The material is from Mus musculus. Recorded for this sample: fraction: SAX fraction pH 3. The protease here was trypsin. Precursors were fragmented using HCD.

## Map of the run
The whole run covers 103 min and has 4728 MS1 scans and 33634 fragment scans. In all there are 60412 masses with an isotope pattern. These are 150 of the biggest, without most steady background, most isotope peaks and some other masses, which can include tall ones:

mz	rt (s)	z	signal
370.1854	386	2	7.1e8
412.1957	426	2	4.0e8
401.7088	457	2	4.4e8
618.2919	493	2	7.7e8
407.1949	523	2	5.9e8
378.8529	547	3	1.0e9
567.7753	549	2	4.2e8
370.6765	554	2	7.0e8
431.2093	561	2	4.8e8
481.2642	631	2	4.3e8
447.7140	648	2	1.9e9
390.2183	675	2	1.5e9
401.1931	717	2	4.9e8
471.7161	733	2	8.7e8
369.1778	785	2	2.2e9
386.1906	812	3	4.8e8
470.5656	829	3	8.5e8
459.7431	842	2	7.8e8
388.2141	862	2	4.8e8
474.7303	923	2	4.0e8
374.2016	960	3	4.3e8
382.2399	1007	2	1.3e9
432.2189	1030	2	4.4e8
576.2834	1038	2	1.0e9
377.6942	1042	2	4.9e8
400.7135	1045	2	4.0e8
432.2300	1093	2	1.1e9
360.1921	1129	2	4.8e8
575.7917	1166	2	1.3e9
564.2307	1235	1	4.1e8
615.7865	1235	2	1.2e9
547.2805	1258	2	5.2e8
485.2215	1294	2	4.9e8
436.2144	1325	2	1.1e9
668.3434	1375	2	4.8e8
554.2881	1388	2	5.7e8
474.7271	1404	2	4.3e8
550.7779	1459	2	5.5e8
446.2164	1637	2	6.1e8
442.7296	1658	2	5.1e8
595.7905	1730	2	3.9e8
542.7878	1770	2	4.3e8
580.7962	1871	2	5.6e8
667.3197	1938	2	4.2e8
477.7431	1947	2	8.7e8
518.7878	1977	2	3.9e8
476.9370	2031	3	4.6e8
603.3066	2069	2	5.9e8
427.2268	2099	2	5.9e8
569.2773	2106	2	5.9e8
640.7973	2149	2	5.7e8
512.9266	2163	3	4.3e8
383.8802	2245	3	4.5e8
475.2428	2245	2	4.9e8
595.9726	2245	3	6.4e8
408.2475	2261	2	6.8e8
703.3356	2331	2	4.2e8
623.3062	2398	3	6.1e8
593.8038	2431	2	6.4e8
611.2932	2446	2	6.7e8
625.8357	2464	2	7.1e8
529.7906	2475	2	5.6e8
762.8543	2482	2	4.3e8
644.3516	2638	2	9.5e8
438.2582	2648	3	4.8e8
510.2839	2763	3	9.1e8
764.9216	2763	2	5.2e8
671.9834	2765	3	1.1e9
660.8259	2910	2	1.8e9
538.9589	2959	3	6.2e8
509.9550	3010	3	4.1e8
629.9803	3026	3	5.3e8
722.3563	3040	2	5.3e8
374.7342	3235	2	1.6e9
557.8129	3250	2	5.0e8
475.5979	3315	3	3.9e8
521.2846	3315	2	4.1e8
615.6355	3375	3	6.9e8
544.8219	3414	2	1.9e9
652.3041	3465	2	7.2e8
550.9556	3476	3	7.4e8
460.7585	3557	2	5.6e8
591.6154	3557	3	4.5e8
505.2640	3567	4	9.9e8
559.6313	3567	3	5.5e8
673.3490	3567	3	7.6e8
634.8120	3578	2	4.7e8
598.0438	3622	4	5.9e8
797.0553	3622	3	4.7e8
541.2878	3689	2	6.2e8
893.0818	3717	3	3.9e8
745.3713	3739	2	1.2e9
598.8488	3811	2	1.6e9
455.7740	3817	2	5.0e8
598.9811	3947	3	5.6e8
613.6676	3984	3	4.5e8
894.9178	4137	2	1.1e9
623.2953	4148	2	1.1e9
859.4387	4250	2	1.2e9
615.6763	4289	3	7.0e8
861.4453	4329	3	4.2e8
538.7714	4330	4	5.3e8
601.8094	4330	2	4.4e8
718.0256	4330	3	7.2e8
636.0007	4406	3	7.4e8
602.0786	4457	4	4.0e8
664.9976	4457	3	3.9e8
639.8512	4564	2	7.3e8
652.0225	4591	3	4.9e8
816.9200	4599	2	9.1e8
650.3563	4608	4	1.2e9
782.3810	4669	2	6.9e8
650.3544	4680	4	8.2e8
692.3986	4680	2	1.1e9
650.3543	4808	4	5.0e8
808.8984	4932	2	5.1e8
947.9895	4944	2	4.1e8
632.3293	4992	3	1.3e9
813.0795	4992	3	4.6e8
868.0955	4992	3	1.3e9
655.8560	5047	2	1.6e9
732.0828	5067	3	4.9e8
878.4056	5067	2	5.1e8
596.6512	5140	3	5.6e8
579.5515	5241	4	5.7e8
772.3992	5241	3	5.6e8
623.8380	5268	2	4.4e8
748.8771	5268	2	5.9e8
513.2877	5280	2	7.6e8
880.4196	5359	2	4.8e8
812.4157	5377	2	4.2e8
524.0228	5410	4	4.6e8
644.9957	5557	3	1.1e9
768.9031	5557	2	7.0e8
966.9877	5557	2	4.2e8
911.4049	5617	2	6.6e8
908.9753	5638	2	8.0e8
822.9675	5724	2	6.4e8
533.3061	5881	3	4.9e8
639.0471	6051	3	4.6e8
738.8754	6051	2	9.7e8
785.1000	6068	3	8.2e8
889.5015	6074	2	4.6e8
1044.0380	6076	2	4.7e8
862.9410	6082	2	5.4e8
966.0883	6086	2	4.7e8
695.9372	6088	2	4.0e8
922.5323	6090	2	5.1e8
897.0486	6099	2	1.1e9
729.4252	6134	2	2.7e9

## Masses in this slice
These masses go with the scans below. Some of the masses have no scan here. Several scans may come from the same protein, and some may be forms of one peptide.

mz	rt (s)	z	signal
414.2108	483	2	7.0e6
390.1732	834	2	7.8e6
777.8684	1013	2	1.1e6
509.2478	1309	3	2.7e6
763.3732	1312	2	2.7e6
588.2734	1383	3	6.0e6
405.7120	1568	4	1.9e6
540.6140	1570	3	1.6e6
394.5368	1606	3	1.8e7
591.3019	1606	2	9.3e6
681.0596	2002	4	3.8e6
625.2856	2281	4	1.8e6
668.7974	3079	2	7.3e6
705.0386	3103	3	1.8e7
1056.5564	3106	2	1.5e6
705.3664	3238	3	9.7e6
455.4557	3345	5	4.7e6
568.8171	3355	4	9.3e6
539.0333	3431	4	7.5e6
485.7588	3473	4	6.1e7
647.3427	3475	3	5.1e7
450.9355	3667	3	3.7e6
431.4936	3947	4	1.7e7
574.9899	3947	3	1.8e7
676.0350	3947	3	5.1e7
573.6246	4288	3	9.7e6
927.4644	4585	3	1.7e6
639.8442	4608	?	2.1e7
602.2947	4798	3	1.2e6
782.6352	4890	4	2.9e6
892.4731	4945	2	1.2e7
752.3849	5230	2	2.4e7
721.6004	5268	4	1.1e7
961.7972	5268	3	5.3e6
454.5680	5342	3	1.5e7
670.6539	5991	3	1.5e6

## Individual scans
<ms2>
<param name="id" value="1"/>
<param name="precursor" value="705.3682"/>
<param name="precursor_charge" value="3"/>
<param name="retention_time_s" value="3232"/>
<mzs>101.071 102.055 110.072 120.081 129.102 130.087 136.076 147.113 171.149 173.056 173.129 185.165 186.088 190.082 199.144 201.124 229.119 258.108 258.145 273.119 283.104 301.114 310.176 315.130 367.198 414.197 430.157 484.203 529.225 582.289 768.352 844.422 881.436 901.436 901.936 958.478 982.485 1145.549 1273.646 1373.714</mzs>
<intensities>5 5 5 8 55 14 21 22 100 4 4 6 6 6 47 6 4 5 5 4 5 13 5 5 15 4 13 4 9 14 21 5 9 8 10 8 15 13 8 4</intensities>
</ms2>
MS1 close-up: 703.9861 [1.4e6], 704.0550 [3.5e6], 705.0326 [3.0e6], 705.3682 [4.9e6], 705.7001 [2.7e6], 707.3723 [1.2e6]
Annotation:
y1 +K 147.11
y2 +Y 310.18
y3 +G 367.20
y5 +SQ 582.29
y7 +GE 768.35
y8 +L 881.44
y9 +T 982.49
y10 +Y 1145.55
y11 +K 1273.65
y16++ 901.44
b2 +VV 199.14
y1-H2O 129.10
y1-NH3 130.09
a2 171.15
int N[+0.9840]G 173.06
int GQ 186.09
int IN[+0.9840]-CO 201.12
int IN[+0.9840] 229.12
int QE 258.11
int SQG 273.12
int N[+0.9840]GQ 301.11
int GQE 315.13
int IN[+0.9840]GQ 414.20
int N[+0.9840]GQE 430.16
imm Q 101.07
imm E 102.06
imm Y 136.08
y16++ isotope 901.94
Best match: VVIN[+0.9840]GQEVKYTLGESQGYK at M+1
Match confidence: fair
Also possible: VVINGQ[+0.9840]EVKYTLGESQGYK at M+1, speculative
Protein: Leukotriene A-4 hydrolase (Lta4h, P24527)

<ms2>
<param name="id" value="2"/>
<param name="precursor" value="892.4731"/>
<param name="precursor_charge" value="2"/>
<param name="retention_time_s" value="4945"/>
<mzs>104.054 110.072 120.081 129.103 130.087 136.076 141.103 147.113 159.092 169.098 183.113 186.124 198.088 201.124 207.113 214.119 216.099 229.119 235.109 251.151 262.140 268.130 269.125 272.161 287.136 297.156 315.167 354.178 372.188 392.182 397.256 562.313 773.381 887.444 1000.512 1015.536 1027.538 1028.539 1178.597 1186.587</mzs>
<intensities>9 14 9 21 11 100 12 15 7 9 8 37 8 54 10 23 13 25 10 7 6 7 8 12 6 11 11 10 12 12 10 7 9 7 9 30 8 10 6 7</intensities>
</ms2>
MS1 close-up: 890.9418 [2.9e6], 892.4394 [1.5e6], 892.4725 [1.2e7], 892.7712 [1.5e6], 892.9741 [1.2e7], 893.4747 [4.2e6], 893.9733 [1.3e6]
Annotation:
y1 +K 147.11
y3 +HL 397.26
y7 773.38
y9 +NL 1000.51
y10 +W 1186.59
b2 +NV 214.12
b3 +T 315.17
b4 +G 372.19
y1-H2O 129.10
y1-NH3 130.09
b3-H2O 297.16
b4-H2O 354.18
a2 186.12
int TGI 272.16
imm H 110.07
imm W 159.09
Best match: NVTGILWNLSSSDHLK
Match confidence: firm
Protein: Plakophilin-3 (Pkp3, Q9QY23)

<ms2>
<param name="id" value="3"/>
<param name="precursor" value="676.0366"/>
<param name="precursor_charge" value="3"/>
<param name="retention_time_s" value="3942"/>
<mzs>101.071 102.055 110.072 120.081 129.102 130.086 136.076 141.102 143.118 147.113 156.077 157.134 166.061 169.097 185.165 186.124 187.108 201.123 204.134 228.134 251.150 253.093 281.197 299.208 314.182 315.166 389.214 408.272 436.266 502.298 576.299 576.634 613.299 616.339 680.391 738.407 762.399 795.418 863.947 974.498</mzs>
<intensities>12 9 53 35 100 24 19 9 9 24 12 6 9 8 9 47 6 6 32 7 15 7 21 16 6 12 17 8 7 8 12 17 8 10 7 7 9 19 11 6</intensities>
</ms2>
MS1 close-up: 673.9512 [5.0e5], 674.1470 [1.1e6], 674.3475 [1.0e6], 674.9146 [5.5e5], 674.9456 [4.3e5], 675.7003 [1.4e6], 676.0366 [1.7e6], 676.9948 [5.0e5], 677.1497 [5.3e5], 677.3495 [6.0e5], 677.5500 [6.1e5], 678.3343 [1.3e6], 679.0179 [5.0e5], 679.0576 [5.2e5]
Annotation:
y1 +K 147.11
y2 +G 204.13
y10++ 613.30
b2 +SL 201.12
y1-H2O 129.10
y1-NH3 130.09
y2-H2O 186.12
y2-NH3 187.11
y4-H2O 436.27
imm E 102.06
imm H 110.07
imm F 120.08
imm Y 136.08
Best match: SLLARIFHDRAEYLHGK
Match confidence: good
Protein: Putative helicase MOV-10 (Mov10, P23249)

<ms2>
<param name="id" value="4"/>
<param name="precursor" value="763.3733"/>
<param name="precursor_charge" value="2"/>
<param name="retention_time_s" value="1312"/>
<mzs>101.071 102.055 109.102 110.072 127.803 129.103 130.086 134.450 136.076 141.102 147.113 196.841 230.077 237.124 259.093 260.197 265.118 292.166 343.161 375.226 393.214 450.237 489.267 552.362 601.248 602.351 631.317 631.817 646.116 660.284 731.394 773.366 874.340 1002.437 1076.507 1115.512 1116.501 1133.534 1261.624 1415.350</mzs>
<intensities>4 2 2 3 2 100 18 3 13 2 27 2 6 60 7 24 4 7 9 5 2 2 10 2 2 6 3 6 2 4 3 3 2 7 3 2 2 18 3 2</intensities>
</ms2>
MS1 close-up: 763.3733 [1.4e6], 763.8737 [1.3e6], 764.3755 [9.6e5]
Annotation:
y1 +K 147.11
y2 +I 260.20
y3 +D 375.23
y4 +N 489.27
y5 +L 602.35
y6 +E 731.39
y9 +SEE 1076.51
y10 +G 1133.53
y11 +K 1261.62
y11++ 631.32
b2 +TY 265.12
b3 +K 393.21
b4 +G 450.24
y1-H2O 129.10
y1-NH3 130.09
y10-H2O 1115.51
y10-NH3 1116.50
a2 237.12
int ND 230.08
int EE 259.09
int YK 292.17
int LND 343.16
imm E 102.06
imm Y 136.08
Best match: TYKGSEEELNDIK
Match confidence: firm
Protein: DnaJ homolog subfamily C member 9 (Dnajc9, Q91WN1)

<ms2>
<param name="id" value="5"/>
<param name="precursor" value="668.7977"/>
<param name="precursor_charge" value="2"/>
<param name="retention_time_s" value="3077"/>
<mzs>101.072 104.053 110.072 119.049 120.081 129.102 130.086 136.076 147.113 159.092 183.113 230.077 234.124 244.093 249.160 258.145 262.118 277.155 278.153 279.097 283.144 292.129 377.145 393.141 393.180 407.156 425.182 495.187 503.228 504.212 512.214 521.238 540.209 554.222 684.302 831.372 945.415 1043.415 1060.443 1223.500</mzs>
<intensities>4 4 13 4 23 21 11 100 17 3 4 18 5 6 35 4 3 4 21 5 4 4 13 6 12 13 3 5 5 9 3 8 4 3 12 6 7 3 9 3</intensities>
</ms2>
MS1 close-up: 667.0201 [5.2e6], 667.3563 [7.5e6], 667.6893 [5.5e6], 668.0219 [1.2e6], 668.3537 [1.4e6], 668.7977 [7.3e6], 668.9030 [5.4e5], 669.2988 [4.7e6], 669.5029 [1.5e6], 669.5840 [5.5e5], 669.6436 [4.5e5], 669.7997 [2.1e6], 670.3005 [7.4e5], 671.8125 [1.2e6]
Annotation:
y1 +K 147.11
y2 +M 278.15
y3 +D 393.18
y4 +Q 521.24
y5 +Y 684.30
y6 +F 831.37
y7 +N 945.42
y8 +D 1060.44
y9 +Y 1223.50
b2 +IY 277.16
y1-H2O 129.10
y1-NH3 130.09
y4-H2O 503.23
y4-NH3 504.21
y8-NH3 1043.42
a2 249.16
int DN 230.08
int NF-CO 234.12
int QD 244.09
int NF 262.12
int YD 279.10
int YQ 292.13
int DNF 377.15
int YDN 393.14
int YQD 407.16
int NFY 425.18
int YDNF 540.21
int FYQD 554.22
imm Q 101.07
imm M 104.05
imm F 120.08
imm Y 136.08
Best match: IYDNFYQDMK
Match confidence: firm
Protein: CAR-like soluble protein (Gm1123, Q1RME4)

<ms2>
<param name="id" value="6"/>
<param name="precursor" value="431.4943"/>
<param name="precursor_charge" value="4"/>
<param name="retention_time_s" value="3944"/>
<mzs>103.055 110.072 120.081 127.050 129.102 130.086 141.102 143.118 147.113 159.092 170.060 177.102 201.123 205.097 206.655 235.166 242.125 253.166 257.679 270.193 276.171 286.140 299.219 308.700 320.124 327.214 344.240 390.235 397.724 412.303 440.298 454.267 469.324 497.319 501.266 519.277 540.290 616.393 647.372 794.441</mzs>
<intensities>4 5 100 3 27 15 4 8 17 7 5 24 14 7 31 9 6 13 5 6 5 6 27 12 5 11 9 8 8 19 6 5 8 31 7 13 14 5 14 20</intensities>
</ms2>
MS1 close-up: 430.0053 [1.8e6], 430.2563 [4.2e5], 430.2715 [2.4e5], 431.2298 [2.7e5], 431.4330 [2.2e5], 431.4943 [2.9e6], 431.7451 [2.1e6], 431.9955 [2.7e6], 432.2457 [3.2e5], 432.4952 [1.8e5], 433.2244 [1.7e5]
Annotation:
y1 +K 147.11
y4 +GSV 390.24
y5 +E 519.28
y6 +K 647.37
y7 +F 794.44
y7++ 397.72
y8++ +I 454.27
y10++ +GD 540.29
b2 +IR 270.19
b3 +G 327.21
b4 +I 440.30
b5 +G 497.32
y1-H2O 129.10
y1-NH3 130.09
y5-H2O 501.27
b2-NH3 253.17
a3 299.22
a4 412.30
a5 469.32
int GF-CO 177.10
int GF 205.10
int FK 276.17
int GDI 286.14
int FGD 320.12
imm F 120.08
Best match: IRGIGFGDIFKEGSVK
Match confidence: firm
Protein: CD2-associated protein (Cd2ap, Q9JLQ0)

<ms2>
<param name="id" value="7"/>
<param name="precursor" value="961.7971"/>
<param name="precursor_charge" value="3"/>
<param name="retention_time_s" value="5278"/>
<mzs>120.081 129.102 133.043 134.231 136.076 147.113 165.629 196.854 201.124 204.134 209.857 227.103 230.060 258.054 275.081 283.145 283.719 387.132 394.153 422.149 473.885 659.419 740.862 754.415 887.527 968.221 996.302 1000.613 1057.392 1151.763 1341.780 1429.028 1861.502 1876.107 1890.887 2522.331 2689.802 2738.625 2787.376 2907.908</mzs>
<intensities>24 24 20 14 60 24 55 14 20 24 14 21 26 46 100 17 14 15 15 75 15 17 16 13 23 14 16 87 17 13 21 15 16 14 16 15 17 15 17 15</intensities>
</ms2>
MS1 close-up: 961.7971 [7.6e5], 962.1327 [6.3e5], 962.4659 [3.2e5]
Annotation:
y1 +K 147.11
y2 +G 204.13
y6 659.42
y8 +EV 887.53
y9 +L 1000.61
y12 +NNL 1341.78
b2 +C[+57.0215]N 275.08
b3 +F 422.15
b8 1057.39
y1-H2O 129.10
b2-NH3 258.05
a1 133.04
a3 394.15
int PE 227.10
int PEC[+57.0215] 387.13
imm F 120.08
imm Y 136.08
Best match: C[+57.0215]NFYDNKDPEC[+57.0215]VNNLLEVSRIVGK
Match confidence: good
Protein: Lysosomal protective protein (Ctsa, P16675)

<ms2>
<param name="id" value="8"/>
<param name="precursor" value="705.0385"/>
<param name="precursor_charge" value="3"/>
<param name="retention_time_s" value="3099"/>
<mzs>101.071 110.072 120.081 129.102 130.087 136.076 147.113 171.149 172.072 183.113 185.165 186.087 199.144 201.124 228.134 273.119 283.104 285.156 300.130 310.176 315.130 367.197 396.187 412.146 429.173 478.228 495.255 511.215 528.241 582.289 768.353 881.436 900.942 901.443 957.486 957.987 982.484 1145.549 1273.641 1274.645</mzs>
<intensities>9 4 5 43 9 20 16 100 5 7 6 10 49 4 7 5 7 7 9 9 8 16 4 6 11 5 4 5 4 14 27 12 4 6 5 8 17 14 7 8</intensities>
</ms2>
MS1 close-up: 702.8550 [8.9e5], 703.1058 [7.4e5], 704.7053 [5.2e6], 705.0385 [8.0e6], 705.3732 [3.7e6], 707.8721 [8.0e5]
Annotation:
y1 +K 147.11
y2 +Y 310.18
y3 +G 367.20
y4 +Q 495.26
y5 +S 582.29
y7 +GE 768.35
y8 +L 881.44
y9 +T 982.48
y10 +Y 1145.55
y11 +K 1273.64
y16++ 900.94
y17++ +I 957.49
b2 +VV 199.14
y1-H2O 129.10
y1-NH3 130.09
y4-NH3 478.23
a2 171.15
int NG 172.07
int GQ 186.09
int IN 228.13
int SQG 273.12
int ING 285.16
int NGQ 300.13
int GQE 315.13
int NGQE 429.17
imm Q 101.07
imm Y 136.08
y16++ isotope 901.44
y17++ isotope 957.99
y11 isotope 1274.65
Best match: VVINGQEVKYTLGESQGYK at M+1
Match confidence: firm
Protein: Leukotriene A-4 hydrolase (Lta4h, P24527)

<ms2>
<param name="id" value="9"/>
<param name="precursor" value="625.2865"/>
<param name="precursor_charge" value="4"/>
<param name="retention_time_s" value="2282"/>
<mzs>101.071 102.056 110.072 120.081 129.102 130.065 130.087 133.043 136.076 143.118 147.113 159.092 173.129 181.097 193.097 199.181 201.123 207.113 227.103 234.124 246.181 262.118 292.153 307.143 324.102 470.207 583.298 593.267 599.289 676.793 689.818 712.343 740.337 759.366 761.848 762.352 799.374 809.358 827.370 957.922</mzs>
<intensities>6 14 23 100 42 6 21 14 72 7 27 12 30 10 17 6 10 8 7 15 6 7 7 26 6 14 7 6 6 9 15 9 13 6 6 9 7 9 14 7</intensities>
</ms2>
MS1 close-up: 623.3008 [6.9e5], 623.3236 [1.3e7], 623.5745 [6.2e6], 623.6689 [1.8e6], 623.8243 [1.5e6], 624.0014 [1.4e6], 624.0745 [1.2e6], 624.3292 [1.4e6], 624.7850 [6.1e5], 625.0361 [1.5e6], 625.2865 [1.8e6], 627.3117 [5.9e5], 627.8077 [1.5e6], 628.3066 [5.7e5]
Annotation:
y1 +K 147.11
y2 +C[+57.0215] 307.14
y3 +Y 470.21
y11++ 676.79
y13++ +GI 761.85
b6 740.34
b7 +S 827.37
b13++ 799.37
y1-H2O 129.10
y1-NH3 130.09
b7-H2O 809.36
a2 207.11
a6 712.34
int YC[+57.0215] 324.10
imm E 102.06
imm H 110.07
imm F 120.08
imm C(cam) 133.04
imm Y 136.08
y13++ isotope 762.35
Best match: FSRGYESFGIHRC[+57.0215]SDGGIYC[+57.0215]K at M+2
Match confidence: good
Protein: 1,4-alpha-glucan-branching enzyme (Gbe1, Q9D6Y9)

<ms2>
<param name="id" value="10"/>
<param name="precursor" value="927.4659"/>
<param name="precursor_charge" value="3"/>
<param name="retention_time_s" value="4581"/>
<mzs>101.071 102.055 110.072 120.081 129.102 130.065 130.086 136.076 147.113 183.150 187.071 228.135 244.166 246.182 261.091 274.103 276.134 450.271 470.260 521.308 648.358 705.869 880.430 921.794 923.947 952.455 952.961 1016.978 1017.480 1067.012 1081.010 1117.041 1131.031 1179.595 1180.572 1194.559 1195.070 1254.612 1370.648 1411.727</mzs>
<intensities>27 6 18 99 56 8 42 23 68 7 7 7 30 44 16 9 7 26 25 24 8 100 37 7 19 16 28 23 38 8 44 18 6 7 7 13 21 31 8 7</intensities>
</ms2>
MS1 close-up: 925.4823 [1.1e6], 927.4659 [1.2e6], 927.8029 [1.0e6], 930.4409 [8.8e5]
Annotation:
y1 +K 147.11
y2 +V 246.18
y4 +GF 450.27
y5 +A 521.31
y13 1370.65
b2 +ME 261.09
b10++ 648.36
b11++ +D 705.87
b14++ +YGE 880.43
b15++ +S 923.95
b16++ +G 952.46
b17++ +E 1016.98
b18++ +Q 1081.01
b21++ +VAG 1194.56
y1-H2O 129.10
y1-NH3 130.09
b9-NH3 1179.60
precursor-NH3+++ 921.79
int GE 187.07
int VQ 228.14
int GES 274.10
int AGF 276.13
imm Q 101.07
imm E 102.06
imm F 120.08
imm Y 136.08
b16++ isotope 952.96
b17++ isotope 1017.48
b21++ isotope 1195.07
Best match: MEVQRRPWLVDYGESGEQVAGFVK
Match confidence: firm
Protein: Lysosomal protective protein (Ctsa, P16675)

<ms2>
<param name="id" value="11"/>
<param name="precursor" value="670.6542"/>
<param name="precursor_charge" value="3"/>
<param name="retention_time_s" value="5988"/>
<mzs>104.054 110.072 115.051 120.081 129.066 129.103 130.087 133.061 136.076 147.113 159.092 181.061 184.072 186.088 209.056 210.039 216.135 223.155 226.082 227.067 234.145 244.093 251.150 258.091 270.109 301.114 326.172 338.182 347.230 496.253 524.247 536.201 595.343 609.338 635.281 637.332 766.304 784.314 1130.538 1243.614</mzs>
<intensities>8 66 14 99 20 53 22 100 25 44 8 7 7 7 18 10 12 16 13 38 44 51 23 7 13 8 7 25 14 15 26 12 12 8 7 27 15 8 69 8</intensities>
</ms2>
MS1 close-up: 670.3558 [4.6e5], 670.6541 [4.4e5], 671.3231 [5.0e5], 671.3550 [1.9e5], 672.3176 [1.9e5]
Annotation:
y1 +K 147.11
y2 +S 234.15
y3 +I 347.23
y5 +TF 595.34
y9 1130.54
y10 +L 1243.61
b2 +DQ 244.09
b3 +G 301.11
y1-H2O 129.10
y1-NH3 130.09
y2-H2O 216.14
b2-H2O 226.08
b2-NH3 227.07
int QG 186.09
int HL-CO 223.16
int HL 251.15
int PC[+57.0215] 258.09
int TVH 338.18
int PC[+57.0215]MF 536.20
int PC[+57.0215]MFTF 784.31
imm M 104.05
imm H 110.07
imm F 120.08
Best match: DQGETVHLPC[+57.0215]MFTFISK
Match confidence: firm
Protein: CAR-like soluble protein (Gm1123, Q1RME4)

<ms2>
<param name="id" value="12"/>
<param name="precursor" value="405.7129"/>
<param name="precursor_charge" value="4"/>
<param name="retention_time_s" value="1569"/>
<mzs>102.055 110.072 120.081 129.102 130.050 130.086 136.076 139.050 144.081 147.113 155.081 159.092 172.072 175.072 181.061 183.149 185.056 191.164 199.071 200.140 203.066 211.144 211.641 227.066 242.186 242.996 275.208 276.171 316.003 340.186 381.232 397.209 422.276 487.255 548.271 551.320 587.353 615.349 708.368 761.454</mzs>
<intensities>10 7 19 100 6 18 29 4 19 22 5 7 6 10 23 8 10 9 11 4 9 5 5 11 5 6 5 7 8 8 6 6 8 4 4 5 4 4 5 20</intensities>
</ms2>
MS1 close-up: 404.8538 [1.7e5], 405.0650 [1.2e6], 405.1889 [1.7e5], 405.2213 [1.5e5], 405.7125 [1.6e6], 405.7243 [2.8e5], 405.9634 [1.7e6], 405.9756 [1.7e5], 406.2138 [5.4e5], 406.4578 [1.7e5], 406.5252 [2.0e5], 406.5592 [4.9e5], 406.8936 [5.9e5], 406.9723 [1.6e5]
Annotation:
y1 +K 147.11
y2 +K 275.21
y3 +F 422.28
y3++ 211.64
y4 +E 551.32
y6 +PL 761.45
y6++ 381.23
y10++ 587.35
y1-H2O 129.10
y1-NH3 130.09
b2-H2O 227.07
a1 102.06
int PLE 340.19
int PLEF 487.26
int PLEFK 615.35
imm F 120.08
Best match: EDDSGNLKPLEFKK
Match confidence: good
Protein: CD2-associated protein (Cd2ap, Q9JLQ0)

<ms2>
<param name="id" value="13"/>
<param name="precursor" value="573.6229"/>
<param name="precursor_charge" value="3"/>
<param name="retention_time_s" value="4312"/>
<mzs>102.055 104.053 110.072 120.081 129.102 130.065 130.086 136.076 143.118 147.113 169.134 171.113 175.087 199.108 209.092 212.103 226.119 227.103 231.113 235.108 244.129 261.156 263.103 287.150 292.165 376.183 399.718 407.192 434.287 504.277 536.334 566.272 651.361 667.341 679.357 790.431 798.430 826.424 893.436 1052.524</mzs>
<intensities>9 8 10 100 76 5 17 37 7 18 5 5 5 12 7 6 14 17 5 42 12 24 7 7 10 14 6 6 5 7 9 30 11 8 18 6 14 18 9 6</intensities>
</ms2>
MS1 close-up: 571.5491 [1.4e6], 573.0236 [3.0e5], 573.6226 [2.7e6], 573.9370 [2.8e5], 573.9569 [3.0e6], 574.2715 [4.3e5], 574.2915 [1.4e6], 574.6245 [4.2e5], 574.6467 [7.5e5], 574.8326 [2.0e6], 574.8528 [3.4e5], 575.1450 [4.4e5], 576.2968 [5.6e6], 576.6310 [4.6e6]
Annotation:
y1 +K 147.11
y2 +N 261.16
y3 +D 376.18
y4 +K 504.28
y5 +Y 667.34
y7 +PE 893.44
b2 +DF 263.10
b4 +FR 566.27
b5 +L 679.36
b6 +F 826.42
b8 +PE 1052.52
y1-H2O 129.10
y1-NH3 130.09
y2-NH3 244.13
a2 235.11
a5 651.36
a6 798.43
int PE-CO 199.11
int PE-H2O 209.09
int PE 227.10
int YK 292.17
int YKD 407.19
imm E 102.06
imm F 120.08
imm Y 136.08
Best match: DFFRLFPEYKDNK
Match confidence: firm
Protein: Lysosomal protective protein (Ctsa, P16675)

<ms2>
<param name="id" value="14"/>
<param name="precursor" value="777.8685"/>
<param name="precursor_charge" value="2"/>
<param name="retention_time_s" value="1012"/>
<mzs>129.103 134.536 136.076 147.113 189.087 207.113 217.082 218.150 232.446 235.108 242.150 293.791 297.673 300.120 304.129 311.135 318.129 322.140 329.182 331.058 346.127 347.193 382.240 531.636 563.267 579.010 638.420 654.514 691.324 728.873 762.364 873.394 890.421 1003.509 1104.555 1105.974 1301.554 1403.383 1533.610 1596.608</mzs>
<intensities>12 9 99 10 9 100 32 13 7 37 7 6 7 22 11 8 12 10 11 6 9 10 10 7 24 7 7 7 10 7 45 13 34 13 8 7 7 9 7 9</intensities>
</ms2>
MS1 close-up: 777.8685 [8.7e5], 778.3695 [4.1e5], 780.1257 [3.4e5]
Annotation:
y1 +K 147.11
y2 +A 218.15
y3 +E 347.19
y5 +SE 563.27
y6 +Q 691.32
y7 +A 762.36
y8 +Q 890.42
y9 +L 1003.51
y10 +T 1104.56
b2 +YA 235.11
b3 +S 322.14
y1-H2O 129.10
y3-H2O 329.18
y8-NH3 873.39
b3-H2O 304.13
a2 207.11
int SE-CO 189.09
int SE 217.08
int LQ 242.15
int SET-H2O 300.12
int SET 318.13
int SEE 346.13
imm Y 136.08
Best match: YASETLQAQSEEAK
Match confidence: firm
Protein: Pre-mRNA-splicing factor ISY1 homolog (Isy1, Q69ZQ2)

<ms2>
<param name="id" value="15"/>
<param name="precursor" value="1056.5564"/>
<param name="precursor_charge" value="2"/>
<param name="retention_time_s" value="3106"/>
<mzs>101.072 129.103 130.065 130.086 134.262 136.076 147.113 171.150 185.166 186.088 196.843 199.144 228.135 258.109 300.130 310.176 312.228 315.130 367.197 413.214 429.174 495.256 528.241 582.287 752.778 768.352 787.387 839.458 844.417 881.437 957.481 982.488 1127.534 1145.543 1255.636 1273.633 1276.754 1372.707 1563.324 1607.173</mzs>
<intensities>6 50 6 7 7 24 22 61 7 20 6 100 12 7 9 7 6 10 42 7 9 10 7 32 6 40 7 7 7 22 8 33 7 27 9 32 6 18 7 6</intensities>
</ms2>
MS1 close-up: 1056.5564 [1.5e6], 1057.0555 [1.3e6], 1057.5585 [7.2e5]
Annotation:
y1 +K 147.11
y2 +Y 310.18
y3 +G 367.20
y4 +Q 495.26
y5 +S 582.29
y7 +GE 768.35
y8 +L 881.44
y9 +T 982.49
y10 +Y 1145.54
y11 +K 1273.63
y12 +V 1372.71
y17++ 957.48
b2 +VV 199.14
b3 +I 312.23
b8 839.46
y1-H2O 129.10
y1-NH3 130.09
y10-H2O 1127.53
y11-H2O 1255.64
a2 171.15
int GQ 186.09
int IN 228.14
int QE 258.11
int NGQ 300.13
int GQE 315.13
int INGQ 413.21
int NGQE 429.17
imm Q 101.07
imm Y 136.08
Best match: VVINGQEVKYTLGESQGYK
Match confidence: firm
Protein: Leukotriene A-4 hydrolase (Lta4h, P24527)

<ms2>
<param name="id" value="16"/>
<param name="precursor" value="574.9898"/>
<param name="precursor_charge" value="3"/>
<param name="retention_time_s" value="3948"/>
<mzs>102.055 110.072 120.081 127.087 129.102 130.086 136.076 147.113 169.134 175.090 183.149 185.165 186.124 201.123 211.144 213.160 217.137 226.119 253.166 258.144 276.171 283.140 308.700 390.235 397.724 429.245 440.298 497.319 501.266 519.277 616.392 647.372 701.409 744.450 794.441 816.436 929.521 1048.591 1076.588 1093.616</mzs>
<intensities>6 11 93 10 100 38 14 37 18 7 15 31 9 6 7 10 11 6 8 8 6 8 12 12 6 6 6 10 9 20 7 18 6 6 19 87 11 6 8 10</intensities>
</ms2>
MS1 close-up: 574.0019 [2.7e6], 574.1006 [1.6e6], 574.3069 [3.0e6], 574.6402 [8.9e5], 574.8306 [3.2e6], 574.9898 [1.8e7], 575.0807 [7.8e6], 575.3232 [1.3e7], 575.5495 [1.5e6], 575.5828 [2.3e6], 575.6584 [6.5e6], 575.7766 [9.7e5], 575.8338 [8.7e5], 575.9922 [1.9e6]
Same neutral mass as scan 6, in a different charge state and at about the same time. Shared peaks include scan 6's b4, b5, y1, y4, y5, y6, y7 and y7++.
Annotation:
y1 +K 147.11
y4 +GSV 390.24
y5 +E 519.28
y6 +K 647.37
y7 +F 794.44
y7++ 397.72
b4 440.30
b5 +G 497.32
b7 +FG 701.41
b8 +D 816.44
b9 +I 929.52
b10 +F 1076.59
y1-H2O 129.10
y1-NH3 130.09
y5-H2O 501.27
b2-NH3 253.17
b2-NH3++ 127.09
a10 1048.59
int KE 258.14
int FK 276.17
imm E 102.06
imm F 120.08
Best match: IRGIGFGDIFKEGSVK
Match confidence: firm
Protein: CD2-associated protein (Cd2ap, Q9JLQ0)

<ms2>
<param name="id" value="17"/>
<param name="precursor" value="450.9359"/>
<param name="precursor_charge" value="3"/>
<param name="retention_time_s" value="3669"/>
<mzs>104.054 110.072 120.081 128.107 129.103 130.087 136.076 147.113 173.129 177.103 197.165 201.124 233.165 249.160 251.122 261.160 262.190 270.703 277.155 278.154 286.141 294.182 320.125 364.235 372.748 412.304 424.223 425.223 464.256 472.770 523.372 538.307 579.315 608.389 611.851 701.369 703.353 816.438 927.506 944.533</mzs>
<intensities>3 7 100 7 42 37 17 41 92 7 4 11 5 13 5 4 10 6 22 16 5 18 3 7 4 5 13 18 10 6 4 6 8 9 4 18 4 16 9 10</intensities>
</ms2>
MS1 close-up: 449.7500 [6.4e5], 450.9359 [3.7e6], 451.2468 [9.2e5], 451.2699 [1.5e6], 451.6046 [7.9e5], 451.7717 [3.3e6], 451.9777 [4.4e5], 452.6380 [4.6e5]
Annotation:
y1 +K 147.11
y2 +F 294.18
y5 +GDI 579.32
y11++ 611.85
b9 944.53
b9++ 472.77
y1-H2O 129.10
y1-NH3 130.09
y2-NH3 277.16
b6-NH3 608.39
b9-NH3 927.51
b9-NH3++ 464.26
int IF-CO 233.17
int IF 261.16
int GDI 286.14
int FGD 320.13
imm F 120.08
Best match: KIRGIGFGDIFK
Match confidence: good
Protein: CD2-associated protein (Cd2ap, Q9JLQ0)

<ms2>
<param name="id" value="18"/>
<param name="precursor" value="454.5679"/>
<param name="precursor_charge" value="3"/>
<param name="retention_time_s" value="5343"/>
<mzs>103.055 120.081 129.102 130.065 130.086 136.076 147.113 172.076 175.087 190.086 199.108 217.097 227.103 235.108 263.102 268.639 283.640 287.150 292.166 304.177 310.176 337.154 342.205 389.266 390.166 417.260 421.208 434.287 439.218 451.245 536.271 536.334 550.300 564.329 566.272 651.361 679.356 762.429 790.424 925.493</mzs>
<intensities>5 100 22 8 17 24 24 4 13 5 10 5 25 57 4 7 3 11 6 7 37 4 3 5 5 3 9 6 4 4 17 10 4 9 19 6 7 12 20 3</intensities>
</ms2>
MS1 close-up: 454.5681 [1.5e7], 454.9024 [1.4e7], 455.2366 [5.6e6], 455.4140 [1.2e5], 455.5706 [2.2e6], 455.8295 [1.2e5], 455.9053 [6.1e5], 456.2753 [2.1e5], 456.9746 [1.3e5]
Compared with scan 13, the neutral mass is about 357.16 Da lighter. The peaks in common include scan 13's b2, b4, b5 and y1. Shifted by that mass: scan 13's y5 to 310.18 (y2 here), y7 to 536.27 (y4 here).
Annotation:
y1 +K 147.11
y2 +Y 310.18
y3 +E 439.22
y4 +P 536.27
y4++ 268.64
y8++ 550.30
b2 +DF 263.10
b4 +FR 566.27
b4++ 283.64
b5 +L 679.36
y1-H2O 129.10
y1-NH3 130.09
y2-H2O 292.17
y3-H2O 421.21
a2 235.11
a5 651.36
int PE-CO 199.11
int PE 227.10
int FR 304.18
int PEY 390.17
int FRL 417.26
int FFR 451.25
int FFRL 564.33
imm F 120.08
imm Y 136.08
Best match: DFFRLFPEYK
Match confidence: firm
Protein: Lysosomal protective protein (Ctsa, P16675)

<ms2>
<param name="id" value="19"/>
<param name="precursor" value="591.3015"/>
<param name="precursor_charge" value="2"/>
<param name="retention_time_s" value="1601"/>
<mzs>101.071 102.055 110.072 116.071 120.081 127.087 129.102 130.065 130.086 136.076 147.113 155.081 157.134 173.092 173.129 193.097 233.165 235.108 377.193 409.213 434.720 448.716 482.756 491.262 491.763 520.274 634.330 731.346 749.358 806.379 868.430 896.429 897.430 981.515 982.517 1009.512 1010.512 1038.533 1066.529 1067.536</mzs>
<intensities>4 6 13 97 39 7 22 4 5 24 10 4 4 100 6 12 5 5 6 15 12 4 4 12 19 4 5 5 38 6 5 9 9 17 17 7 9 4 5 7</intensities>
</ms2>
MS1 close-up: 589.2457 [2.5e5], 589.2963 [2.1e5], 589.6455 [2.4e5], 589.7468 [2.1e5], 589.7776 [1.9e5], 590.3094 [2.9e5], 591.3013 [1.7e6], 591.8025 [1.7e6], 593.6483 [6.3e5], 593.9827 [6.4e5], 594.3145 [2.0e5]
Annotation:
y1 +P 116.07
y2 +G 173.09
b3 +GYR 377.19
b5 +KE 634.33
b6 +D 749.36
b7 +F 896.43
b7++ 448.72
b8 +L 1009.51
b9 +G 1066.53
y2-H2O 155.08
b6-H2O 731.35
a2 193.10
a7 868.43
a8 981.52
a9 1038.53
imm E 102.06
imm F 120.08
imm Y 136.08
b7 isotope 897.43
a8 isotope 982.52
b8 isotope 1010.51
Best match: GYRKEDFLGP
Match confidence: firm
Protein: Plakophilin-3 (Pkp3, Q9QY23)

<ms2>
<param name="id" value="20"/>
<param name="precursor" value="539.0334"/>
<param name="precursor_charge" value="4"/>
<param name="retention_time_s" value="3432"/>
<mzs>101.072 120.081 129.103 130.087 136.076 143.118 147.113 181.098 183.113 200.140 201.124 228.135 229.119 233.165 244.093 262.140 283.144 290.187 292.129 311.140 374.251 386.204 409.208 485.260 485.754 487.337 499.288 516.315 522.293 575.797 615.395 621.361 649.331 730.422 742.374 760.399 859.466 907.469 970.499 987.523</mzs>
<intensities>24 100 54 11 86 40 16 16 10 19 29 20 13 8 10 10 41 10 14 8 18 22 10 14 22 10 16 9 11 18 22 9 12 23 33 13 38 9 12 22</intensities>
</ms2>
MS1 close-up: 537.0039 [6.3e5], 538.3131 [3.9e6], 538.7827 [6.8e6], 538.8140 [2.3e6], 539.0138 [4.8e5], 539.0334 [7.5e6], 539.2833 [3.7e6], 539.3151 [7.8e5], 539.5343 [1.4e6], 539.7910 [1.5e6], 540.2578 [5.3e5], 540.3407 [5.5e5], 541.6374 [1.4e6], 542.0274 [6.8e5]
Annotation:
y1 +K 147.11
y3 +RA 374.25
y4 +I 487.34
y5 +Q 615.40
y6 +D 730.42
y7 +E 859.47
y8 +Q 987.52
y9++ +Y 575.80
y10++ +F 649.33
b2 +AK 200.14
b4 +AD 386.20
b5 +I 499.29
b7 +QD 742.37
y1-H2O 129.10
y1-NH3 130.09
y2-NH3 201.12
y8-NH3 970.50
y8-H2O++ 485.26
y8-NH3++ 485.75
b2-NH3 183.11
int DI 229.12
int QD 244.09
int FY-CO 283.14
int YQ 292.13
int FY 311.14
imm Q 101.07
imm F 120.08
imm Y 136.08
Best match: AKADIQDIFYQEDQIRAK at M+1
Match confidence: firm
Protein: Small ribosomal subunit protein mS23 (Mrps23, Q8VE22)

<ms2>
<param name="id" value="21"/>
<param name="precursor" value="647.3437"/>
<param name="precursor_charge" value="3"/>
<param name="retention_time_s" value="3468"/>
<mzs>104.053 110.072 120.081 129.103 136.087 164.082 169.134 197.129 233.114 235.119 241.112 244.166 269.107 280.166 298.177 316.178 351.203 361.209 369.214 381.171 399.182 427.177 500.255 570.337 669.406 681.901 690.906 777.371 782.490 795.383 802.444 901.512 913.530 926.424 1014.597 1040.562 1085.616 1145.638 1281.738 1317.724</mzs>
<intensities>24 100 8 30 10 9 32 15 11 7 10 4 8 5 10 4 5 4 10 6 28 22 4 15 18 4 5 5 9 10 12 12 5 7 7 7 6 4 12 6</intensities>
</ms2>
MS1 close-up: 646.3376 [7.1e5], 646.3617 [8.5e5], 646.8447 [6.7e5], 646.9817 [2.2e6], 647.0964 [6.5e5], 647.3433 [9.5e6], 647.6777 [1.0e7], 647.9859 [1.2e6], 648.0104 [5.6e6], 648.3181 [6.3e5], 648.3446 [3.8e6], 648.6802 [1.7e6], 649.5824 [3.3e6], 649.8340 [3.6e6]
Annotation:
y2 +VD 233.11
y3 +K 361.21
y7 802.44
y8 +V 901.51
y9 +L 1014.60
y10 +M 1145.64
y12 +TA 1317.72
b4 427.18
b8 795.38
b9 +M 926.42
b8-H2O 777.37
a4 399.18
int PV-CO 169.13
int PV 197.13
int HP 235.12
int MH-CO 241.11
int MH 269.11
int PVT-H2O 280.17
int PVT 298.18
int PVTA 369.21
int PVTAM 500.26
imm M 104.05
imm H 110.07
Best match: ASMHPVTAMLVGRDLKVD
Match confidence: good
Protein: Leukotriene A-4 hydrolase (Lta4h, P24527)

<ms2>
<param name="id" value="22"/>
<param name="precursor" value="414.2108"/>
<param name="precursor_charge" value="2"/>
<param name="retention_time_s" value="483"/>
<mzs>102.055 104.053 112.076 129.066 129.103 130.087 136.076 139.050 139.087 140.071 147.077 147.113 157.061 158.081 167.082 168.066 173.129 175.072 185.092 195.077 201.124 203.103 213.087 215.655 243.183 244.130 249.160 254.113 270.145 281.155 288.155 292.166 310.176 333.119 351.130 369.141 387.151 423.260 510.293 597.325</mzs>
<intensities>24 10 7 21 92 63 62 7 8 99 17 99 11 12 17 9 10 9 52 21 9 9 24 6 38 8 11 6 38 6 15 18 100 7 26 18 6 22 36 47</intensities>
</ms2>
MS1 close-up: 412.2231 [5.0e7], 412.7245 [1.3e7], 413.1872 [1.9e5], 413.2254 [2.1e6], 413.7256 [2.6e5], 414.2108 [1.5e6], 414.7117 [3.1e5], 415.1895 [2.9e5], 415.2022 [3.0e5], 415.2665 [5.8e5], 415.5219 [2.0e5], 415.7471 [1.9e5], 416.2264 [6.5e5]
Annotation:
y1 +K 147.11
y2 +Y 310.18
y3 +L 423.26
y4 +S 510.29
y5 +S 597.33
y1-H2O 129.10
y1-NH3 130.09
y2-H2O 292.17
b2-H2O 213.09
b4-H2O 387.15
a1 102.06
a2 203.10
int SS-CO 147.08
int SS-H2O 157.06
int SL-CO 173.13
int SS 175.07
int SL 201.12
int SSL-H2O 270.15
int SSL 288.16
imm Y 136.08
Best match: ETSSLYK
Match confidence: firm
Protein: Protein NipSnap homolog 2 (Nipsnap2, O55126)

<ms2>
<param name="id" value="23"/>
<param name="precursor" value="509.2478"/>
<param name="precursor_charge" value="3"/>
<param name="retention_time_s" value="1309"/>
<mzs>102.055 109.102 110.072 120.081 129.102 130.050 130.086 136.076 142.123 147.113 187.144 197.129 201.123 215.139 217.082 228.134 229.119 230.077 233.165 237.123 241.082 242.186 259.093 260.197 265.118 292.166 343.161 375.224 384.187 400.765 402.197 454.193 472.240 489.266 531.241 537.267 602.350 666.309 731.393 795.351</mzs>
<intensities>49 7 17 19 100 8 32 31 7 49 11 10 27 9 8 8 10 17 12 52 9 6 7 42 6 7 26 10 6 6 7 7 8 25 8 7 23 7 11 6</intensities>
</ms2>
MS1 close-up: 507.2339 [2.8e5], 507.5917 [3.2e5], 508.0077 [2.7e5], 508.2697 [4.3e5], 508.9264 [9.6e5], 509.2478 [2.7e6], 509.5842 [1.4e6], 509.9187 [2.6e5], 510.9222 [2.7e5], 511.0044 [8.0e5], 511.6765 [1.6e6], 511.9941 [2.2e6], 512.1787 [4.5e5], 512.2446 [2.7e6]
Same neutral mass as scan 4, in a different charge state and at about the same time. Recurring here: scan 4's b2, y1, y2, y3, y4, y5 and y6.
Annotation:
y1 +K 147.11
y2 +I 260.20
y3 +D 375.22
y4 +N 489.27
y5 +L 602.35
y6 +E 731.39
b2 +TY 265.12
b5 +KGS 537.27
b6 +E 666.31
b7 +E 795.35
y1-H2O 129.10
y1-NH3 130.09
y2-H2O 242.19
y4-NH3 472.24
a2 237.12
int DI-CO 201.12
int SE 217.08
int LN 228.13
int DI 229.12
int ND 230.08
int EE-H2O 241.08
int EE 259.09
int YK 292.17
int LND 343.16
int KGSE 402.20
imm E 102.06
imm Y 136.08
Best match: TYKGSEEELNDIK
Match confidence: good
Protein: DnaJ homolog subfamily C member 9 (Dnajc9, Q91WN1)

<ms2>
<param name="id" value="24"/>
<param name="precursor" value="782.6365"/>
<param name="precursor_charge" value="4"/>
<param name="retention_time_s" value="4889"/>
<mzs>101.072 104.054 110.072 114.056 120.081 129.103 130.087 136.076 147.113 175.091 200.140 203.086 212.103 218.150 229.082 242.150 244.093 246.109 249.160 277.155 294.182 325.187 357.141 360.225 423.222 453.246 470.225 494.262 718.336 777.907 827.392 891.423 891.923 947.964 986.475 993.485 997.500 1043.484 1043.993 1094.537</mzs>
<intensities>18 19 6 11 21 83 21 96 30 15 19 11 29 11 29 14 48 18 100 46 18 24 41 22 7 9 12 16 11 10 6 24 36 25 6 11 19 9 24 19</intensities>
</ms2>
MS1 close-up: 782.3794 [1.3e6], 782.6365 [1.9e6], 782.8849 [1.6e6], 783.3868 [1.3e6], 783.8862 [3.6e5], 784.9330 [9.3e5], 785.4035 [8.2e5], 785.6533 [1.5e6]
Annotation:
y1 +K 147.11
y2 +A 218.15
y4 +AA 360.23
y14++ 827.39
y16++ +GA 891.42
y17++ +L 947.96
y18++ +V 997.50
b2 +YL 277.16
y1-H2O 129.10
y1-NH3 130.09
y2-H2O 200.14
a2 249.16
int MA-CO 175.09
int MA 203.09
int PN 212.10
int LQ 242.15
int PNL 325.19
int PNLQ 453.25
imm Q 101.07
imm M 104.05
imm H 110.07
imm Y 136.08
y16++ isotope 891.92
Best match: YLMASDPNLQVLGAAYIQHRC[+57.0215]YSDAAAK at M+1
Match confidence: good
Protein: Plakophilin-3 (Pkp3, Q9QY23)

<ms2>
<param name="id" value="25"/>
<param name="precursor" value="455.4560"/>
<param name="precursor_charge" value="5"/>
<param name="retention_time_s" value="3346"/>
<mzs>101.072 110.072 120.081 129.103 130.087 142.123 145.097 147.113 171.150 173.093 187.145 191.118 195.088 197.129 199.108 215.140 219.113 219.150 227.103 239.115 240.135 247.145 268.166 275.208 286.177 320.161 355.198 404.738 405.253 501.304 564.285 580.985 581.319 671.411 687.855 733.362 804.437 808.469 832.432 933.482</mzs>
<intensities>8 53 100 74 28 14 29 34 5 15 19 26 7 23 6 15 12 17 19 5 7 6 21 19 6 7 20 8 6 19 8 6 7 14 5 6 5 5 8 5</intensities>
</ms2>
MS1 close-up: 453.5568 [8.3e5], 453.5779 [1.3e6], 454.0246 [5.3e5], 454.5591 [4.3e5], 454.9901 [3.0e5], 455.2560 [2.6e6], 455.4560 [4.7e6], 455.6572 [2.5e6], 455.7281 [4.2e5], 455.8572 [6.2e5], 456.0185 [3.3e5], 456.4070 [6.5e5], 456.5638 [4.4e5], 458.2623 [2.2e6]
Annotation:
y1 +K 147.11
y2 +K 275.21
y4 +PE 501.30
y6 +GL 671.41
y7 +H 808.47
y7++ 404.74
y16+++ 580.99
b2 +IT 215.14
b3 +A 286.18
y1-H2O 129.10
y1-NH3 130.09
b2-H2O 197.13
b3-H2O 268.17
a2 187.15
int TA-CO 145.10
int TA 173.09
int AF-CO 191.12
int HG 195.09
int PE-CO 199.11
int AF 219.11
int FV-CO 219.15
int PE 227.10
int TH 239.12
int FV 247.15
int TAF 320.16
int PEK 355.20
imm H 110.07
imm F 120.08
y16+++ isotope 581.32
Best match: ITAFVVERSFGGVTHGLPEKK at M+1
Match confidence: good
Protein: Very long-chain specific acyl-CoA dehydrogenase, mitochondrial (Acadvl, P50544)

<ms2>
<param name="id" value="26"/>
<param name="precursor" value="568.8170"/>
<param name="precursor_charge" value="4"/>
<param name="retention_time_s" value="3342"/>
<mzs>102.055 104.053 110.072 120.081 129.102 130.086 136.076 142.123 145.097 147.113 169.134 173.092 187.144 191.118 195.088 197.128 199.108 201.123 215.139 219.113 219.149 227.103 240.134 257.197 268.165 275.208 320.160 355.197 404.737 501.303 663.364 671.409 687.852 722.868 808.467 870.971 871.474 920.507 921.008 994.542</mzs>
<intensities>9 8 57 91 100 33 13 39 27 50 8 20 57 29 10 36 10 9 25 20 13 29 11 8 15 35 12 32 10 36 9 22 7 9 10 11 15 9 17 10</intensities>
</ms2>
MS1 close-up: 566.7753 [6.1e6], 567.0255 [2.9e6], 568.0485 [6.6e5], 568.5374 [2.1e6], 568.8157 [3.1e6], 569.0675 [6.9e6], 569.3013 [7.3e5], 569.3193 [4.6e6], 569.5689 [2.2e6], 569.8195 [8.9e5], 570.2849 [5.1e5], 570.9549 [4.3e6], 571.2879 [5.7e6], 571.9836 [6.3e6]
Annotation:
y1 +K 147.11
y2 +K 275.21
y4 +PE 501.30
y6 +GL 671.41
y7 +H 808.47
y7++ 404.74
y16++ 870.97
y17++ +V 920.51
b2 +IT 215.14
y1-H2O 129.10
y1-NH3 130.09
y2-H2O 257.20
b2-H2O 197.13
b3-H2O 268.17
a2 187.14
int TA-CO 145.10
int TA 173.09
int AF-CO 191.12
int HG 195.09
int PE-CO 199.11
int VT 201.12
int AF 219.11
int PE 227.10
int TAF 320.16
int PEK 355.20
imm E 102.06
imm H 110.07
imm F 120.08
y16++ isotope 871.47
y17++ isotope 921.01
Best match: ITAFVVERSFGGVTHGLPEKK
Match confidence: good
Protein: Very long-chain specific acyl-CoA dehydrogenase, mitochondrial (Acadvl, P50544)

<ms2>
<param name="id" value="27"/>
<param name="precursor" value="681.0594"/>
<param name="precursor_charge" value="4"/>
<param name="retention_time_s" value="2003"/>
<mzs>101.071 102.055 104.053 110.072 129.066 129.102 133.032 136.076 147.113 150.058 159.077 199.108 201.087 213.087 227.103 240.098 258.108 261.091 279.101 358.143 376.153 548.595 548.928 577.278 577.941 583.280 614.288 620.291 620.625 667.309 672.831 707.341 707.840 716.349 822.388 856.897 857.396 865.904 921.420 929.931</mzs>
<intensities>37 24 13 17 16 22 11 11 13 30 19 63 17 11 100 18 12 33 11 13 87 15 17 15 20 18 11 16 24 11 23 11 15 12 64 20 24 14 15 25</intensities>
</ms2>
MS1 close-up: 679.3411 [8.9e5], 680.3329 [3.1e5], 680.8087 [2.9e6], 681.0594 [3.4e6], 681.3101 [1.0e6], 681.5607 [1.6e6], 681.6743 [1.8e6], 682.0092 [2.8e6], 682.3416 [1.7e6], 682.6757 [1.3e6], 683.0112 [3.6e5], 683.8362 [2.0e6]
Annotation:
y1 +M 150.06
y2 +E 279.10
y3 +P 376.15
b10++ 672.83
b11++ +S 716.35
b13++ +PD 822.39
b13+++ 548.60
b14++ +S 865.90
b15++ +Q 929.93
b15+++ 620.29
y2-H2O 261.09
y3-H2O 358.14
b11-H2O++ 707.34
b11-NH3++ 707.84
b14-H2O++ 856.90
b14-NH3++ 857.40
b15-NH3++ 921.42
a1 101.07
int AS 159.08
int PE-CO 199.11
int AE 201.09
int PD 213.09
int PE 227.10
int EQ-H2O 240.10
int EQ 258.11
imm E 102.06
imm M 104.05
imm H 110.07
b13+++ isotope 548.93
b15+++ isotope 620.63
Best match: QRTNFHQRFESPDSQASAEQPEM at M+1
Match confidence: good
Protein: Vacuolar protein sorting-associated protein 26A (Vps26a, P40336)

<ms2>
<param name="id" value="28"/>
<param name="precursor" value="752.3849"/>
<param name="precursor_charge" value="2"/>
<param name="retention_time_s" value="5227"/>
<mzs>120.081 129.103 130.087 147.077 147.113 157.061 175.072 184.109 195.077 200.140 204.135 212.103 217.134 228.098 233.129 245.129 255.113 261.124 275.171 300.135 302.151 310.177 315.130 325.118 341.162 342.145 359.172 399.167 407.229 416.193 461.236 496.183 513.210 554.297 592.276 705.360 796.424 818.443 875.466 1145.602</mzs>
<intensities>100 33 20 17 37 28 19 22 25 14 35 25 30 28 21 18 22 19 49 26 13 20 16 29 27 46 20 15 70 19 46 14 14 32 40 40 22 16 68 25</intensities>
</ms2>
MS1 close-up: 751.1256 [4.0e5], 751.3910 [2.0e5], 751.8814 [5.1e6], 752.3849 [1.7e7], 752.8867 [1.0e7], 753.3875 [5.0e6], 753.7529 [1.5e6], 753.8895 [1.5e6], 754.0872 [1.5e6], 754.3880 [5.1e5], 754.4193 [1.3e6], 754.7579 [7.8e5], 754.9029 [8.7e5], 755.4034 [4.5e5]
Annotation:
y1 +K 147.11
y2 +G 204.14
y3 +A 275.17
y5 +GE 461.24
y6 +M 592.28
y7 +L 705.36
y8 +L 818.44
y9 +G 875.47
y12 +GNV 1145.60
b2 +NP 212.10
b3 +F 359.17
b4 +G 416.19
y1-H2O 129.10
y1-NH3 130.09
b2-NH3 195.08
b3-H2O 341.16
b3-NH3 342.15
b4-NH3 399.17
b5-NH3 513.21
a2 184.11
int PF-CO 217.13
int PF 245.13
int PFG 302.15
int GEAG 315.13
imm F 120.08
Best match: NPFGNVGLLMGEAGK
Match confidence: firm
Protein: Very long-chain specific acyl-CoA dehydrogenase, mitochondrial (Acadvl, P50544)

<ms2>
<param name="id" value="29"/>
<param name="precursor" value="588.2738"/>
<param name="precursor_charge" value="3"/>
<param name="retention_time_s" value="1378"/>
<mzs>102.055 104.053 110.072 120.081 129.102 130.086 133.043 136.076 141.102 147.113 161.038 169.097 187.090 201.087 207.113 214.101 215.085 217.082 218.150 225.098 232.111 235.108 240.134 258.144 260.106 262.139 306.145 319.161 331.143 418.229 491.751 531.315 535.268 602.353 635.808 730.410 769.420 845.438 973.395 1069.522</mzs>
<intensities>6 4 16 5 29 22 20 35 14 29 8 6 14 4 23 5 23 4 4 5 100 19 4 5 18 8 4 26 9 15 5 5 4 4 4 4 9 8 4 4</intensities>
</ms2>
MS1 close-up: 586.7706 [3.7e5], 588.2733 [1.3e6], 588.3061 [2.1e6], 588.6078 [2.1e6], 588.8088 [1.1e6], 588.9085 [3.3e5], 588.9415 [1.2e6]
Annotation:
y1 +K 147.11
y2 +D 262.14
y3 +G 319.16
y4 +V 418.23
y5 +L 531.32
y6 +A 602.35
y7 +Q 730.41
y8 +D 845.44
y9++ +H 491.75
y10 +S 1069.52
y10++ 535.27
b2 +C[+57.0215]V 260.11
b3 +A 331.14
y1-H2O 129.10
y1-NH3 130.09
a1 133.04
a2 232.11
int AE 201.09
int AY-CO 207.11
int ES 217.08
int SH 225.10
int AY 235.11
int AYA 306.15
imm E 102.06
imm H 110.07
imm Y 136.08
Best match: C[+57.0215]VAYAESHDQALVGDK
Match confidence: firm
Protein: 1,4-alpha-glucan-branching enzyme (Gbe1, Q9D6Y9)

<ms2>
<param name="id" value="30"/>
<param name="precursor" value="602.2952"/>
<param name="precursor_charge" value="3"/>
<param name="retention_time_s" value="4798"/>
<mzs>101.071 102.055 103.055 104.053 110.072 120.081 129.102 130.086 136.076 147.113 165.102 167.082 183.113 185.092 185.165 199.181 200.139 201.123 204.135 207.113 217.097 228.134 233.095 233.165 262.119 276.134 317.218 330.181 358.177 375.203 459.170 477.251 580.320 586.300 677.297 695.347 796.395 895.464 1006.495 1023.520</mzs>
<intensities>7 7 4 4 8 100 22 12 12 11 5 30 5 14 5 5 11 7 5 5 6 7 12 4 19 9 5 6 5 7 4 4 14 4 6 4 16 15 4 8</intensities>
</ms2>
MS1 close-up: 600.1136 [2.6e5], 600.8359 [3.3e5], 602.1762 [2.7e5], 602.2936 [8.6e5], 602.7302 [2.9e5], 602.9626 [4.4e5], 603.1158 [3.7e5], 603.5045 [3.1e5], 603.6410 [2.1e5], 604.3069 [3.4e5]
Annotation:
y1 +K 147.11
y4 +NRY 580.32
y5 +D 695.35
y6 +T 796.40
y7 +V 895.46
y8 +Q 1023.52
y1-H2O 129.10
y1-NH3 130.09
y8-NH3 1006.50
a1 102.06
a2 233.10
int VT-H2O 183.11
int NL-CO 200.14
int VT 201.12
int NL 228.13
int FN 262.12
int FQ 276.13
int FNL 375.20
imm Q 101.07
imm M 104.05
imm F 120.08
imm Y 136.08
Best match: EMFNLFQVTDNRYK
Match confidence: good
Protein: Death-inducer obliterator 1 (Dido1, Q8C9B9)

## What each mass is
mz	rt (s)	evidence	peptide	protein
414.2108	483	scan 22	ETSSLYK	Nipsnap2
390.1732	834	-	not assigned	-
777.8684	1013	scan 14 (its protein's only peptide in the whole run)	YASETLQAQSEEAK	Isy1 (rests on one peptide)
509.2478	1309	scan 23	TYKGSEEELNDIK	Dnajc9
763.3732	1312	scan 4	TYKGSEEELNDIK	Dnajc9
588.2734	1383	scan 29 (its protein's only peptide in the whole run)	C[+57.0215]VAYAESHDQALVGDK	Gbe1 (rests on one peptide)
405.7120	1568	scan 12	EDDSGNLKPLEFKK	Cd2ap
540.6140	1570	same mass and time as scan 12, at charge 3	EDDSGNLKPLEFKK	Cd2ap
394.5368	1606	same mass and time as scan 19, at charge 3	GYRKEDFLGP	Pkp3
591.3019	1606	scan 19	GYRKEDFLGP	Pkp3
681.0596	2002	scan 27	QRTNFHQRFESPDSQASAEQPEM at M+1	Vps26a
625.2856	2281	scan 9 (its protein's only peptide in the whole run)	FSRGYESFGIHRC[+57.0215]SDGGIYC[+57.0215]K at M+2	Gbe1 (rests on one peptide)
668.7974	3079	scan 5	IYDNFYQDMK	CAR-like soluble protein (Q1RME4)
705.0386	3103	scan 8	VVINGQEVKYTLGESQGYK at M+1	Lta4h
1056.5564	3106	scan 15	VVINGQEVKYTLGESQGYK	Lta4h
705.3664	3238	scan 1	VVIN[+0.9840]GQEVKYTLGESQGYK at M+1 (uncertain)	Lta4h
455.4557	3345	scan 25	ITAFVVERSFGGVTHGLPEKK at M+1	Acadvl
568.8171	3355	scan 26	ITAFVVERSFGGVTHGLPEKK	Acadvl
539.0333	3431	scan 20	AKADIQDIFYQEDQIRAK at M+1	Mrps23
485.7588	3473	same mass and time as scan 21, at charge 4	ASMHPVTAMLVGRDLKVD	Lta4h
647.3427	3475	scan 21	ASMHPVTAMLVGRDLKVD	Lta4h
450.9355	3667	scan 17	KIRGIGFGDIFK	Cd2ap
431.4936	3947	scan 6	IRGIGFGDIFKEGSVK	Cd2ap
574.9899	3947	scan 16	IRGIGFGDIFKEGSVK	Cd2ap
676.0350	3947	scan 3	SLLARIFHDRAEYLHGK	Mov10
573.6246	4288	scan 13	DFFRLFPEYKDNK	Ctsa
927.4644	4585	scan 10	MEVQRRPWLVDYGESGEQVAGFVK	Ctsa
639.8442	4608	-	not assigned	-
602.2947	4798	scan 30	EMFNLFQVTDNRYK	Dido1
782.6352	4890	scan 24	YLMASDPNLQVLGAAYIQHRC[+57.0215]YSDAAAK at M+1	Pkp3
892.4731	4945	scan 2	NVTGILWNLSSSDHLK	Pkp3
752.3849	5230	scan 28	NPFGNVGLLMGEAGK	Acadvl
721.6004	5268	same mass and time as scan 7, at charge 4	C[+57.0215]NFYDNKDPEC[+57.0215]VNNLLEVSRIVGK	Ctsa
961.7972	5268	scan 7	C[+57.0215]NFYDNKDPEC[+57.0215]VNNLLEVSRIVGK	Ctsa
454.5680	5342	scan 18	DFFRLFPEYK	Ctsa
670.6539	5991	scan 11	DQGETVHLPC[+57.0215]MFTFISK	CAR-like soluble protein (Q1RME4)

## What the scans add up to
- Scans 1, 8, 15 and 21: 2 peptides of Leukotriene A-4 hydrolase (Lta4h, P24527). These scans cover residues 65-83 and 594-611 of its 611 residues.
- Scans 2, 19 and 24: 3 peptides of Plakophilin-3 (Pkp3, Q9QY23). These scans cover residues 327-354, 422-437 and 788-797 of its 797 residues.
- Scans 5 and 11: 2 peptides of CAR-like soluble protein (Gm1123, Q1RME4). These scans cover residues 157-173 and 330-339 of its 390 residues.
- Scans 6, 12, 16 and 17: 3 peptides of CD2-associated protein (Cd2ap, Q9JLQ0). These scans cover residues 210-226 and 524-537 of its 637 residues.
- Scans 7, 10, 13 and 18: 4 peptides of Lysosomal protective protein (Ctsa, P16675). These scans cover residues 154-166, 241-264 and 413-436 of its 474 residues.
- Scans 9 and 29: 2 peptides of 1,4-alpha-glucan-branching enzyme (Gbe1, Q9D6Y9). These scans cover residues 69-89 and 473-488 of its 702 residues.
- Scans 25, 26 and 28: 2 peptides of Very long-chain specific acyl-CoA dehydrogenase, mitochondrial (Acadvl, P50544). These scans cover residues 280-300 and 494-508 of its 656 residues.